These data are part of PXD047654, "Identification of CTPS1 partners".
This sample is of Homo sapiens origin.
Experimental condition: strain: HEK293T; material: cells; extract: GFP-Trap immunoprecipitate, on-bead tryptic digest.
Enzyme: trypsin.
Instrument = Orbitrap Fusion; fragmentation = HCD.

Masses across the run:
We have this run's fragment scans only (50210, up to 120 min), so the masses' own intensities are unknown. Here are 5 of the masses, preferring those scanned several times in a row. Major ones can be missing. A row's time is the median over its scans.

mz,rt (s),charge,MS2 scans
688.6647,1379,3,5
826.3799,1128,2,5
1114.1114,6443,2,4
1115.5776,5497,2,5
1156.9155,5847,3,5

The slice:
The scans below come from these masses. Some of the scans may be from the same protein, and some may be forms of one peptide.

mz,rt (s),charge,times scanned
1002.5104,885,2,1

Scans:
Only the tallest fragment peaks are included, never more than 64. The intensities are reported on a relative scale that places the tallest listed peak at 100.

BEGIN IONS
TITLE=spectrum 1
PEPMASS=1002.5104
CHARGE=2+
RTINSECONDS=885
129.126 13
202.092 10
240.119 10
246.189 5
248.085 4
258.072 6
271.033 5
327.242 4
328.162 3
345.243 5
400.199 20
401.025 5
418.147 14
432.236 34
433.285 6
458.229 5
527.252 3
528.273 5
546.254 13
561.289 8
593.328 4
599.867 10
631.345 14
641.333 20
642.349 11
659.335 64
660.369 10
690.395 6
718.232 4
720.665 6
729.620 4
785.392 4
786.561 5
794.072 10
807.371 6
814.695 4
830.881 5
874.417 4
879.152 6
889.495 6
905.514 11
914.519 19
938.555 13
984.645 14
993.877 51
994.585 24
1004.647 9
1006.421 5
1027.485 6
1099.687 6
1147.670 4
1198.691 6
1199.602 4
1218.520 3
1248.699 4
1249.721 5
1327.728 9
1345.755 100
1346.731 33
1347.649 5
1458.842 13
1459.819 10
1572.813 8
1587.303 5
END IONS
Interpretation: NSSEKLPTELSKEEPSTK [90%]
Source protein: Coilin (COIL, P38432)
Peak identities: b6 at 659.34, y4 at 432.24, b6-H2O at 641.33, b4 at 418.15, a6 at 631.35, b5 at 546.25, b14 at 1572.81, y5 at 561.29, int(PTELS) at 528.27, y14-NH3(2+) at 785.39

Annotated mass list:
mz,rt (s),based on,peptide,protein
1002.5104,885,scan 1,NSSEKLPTELSKEEPSTK,COIL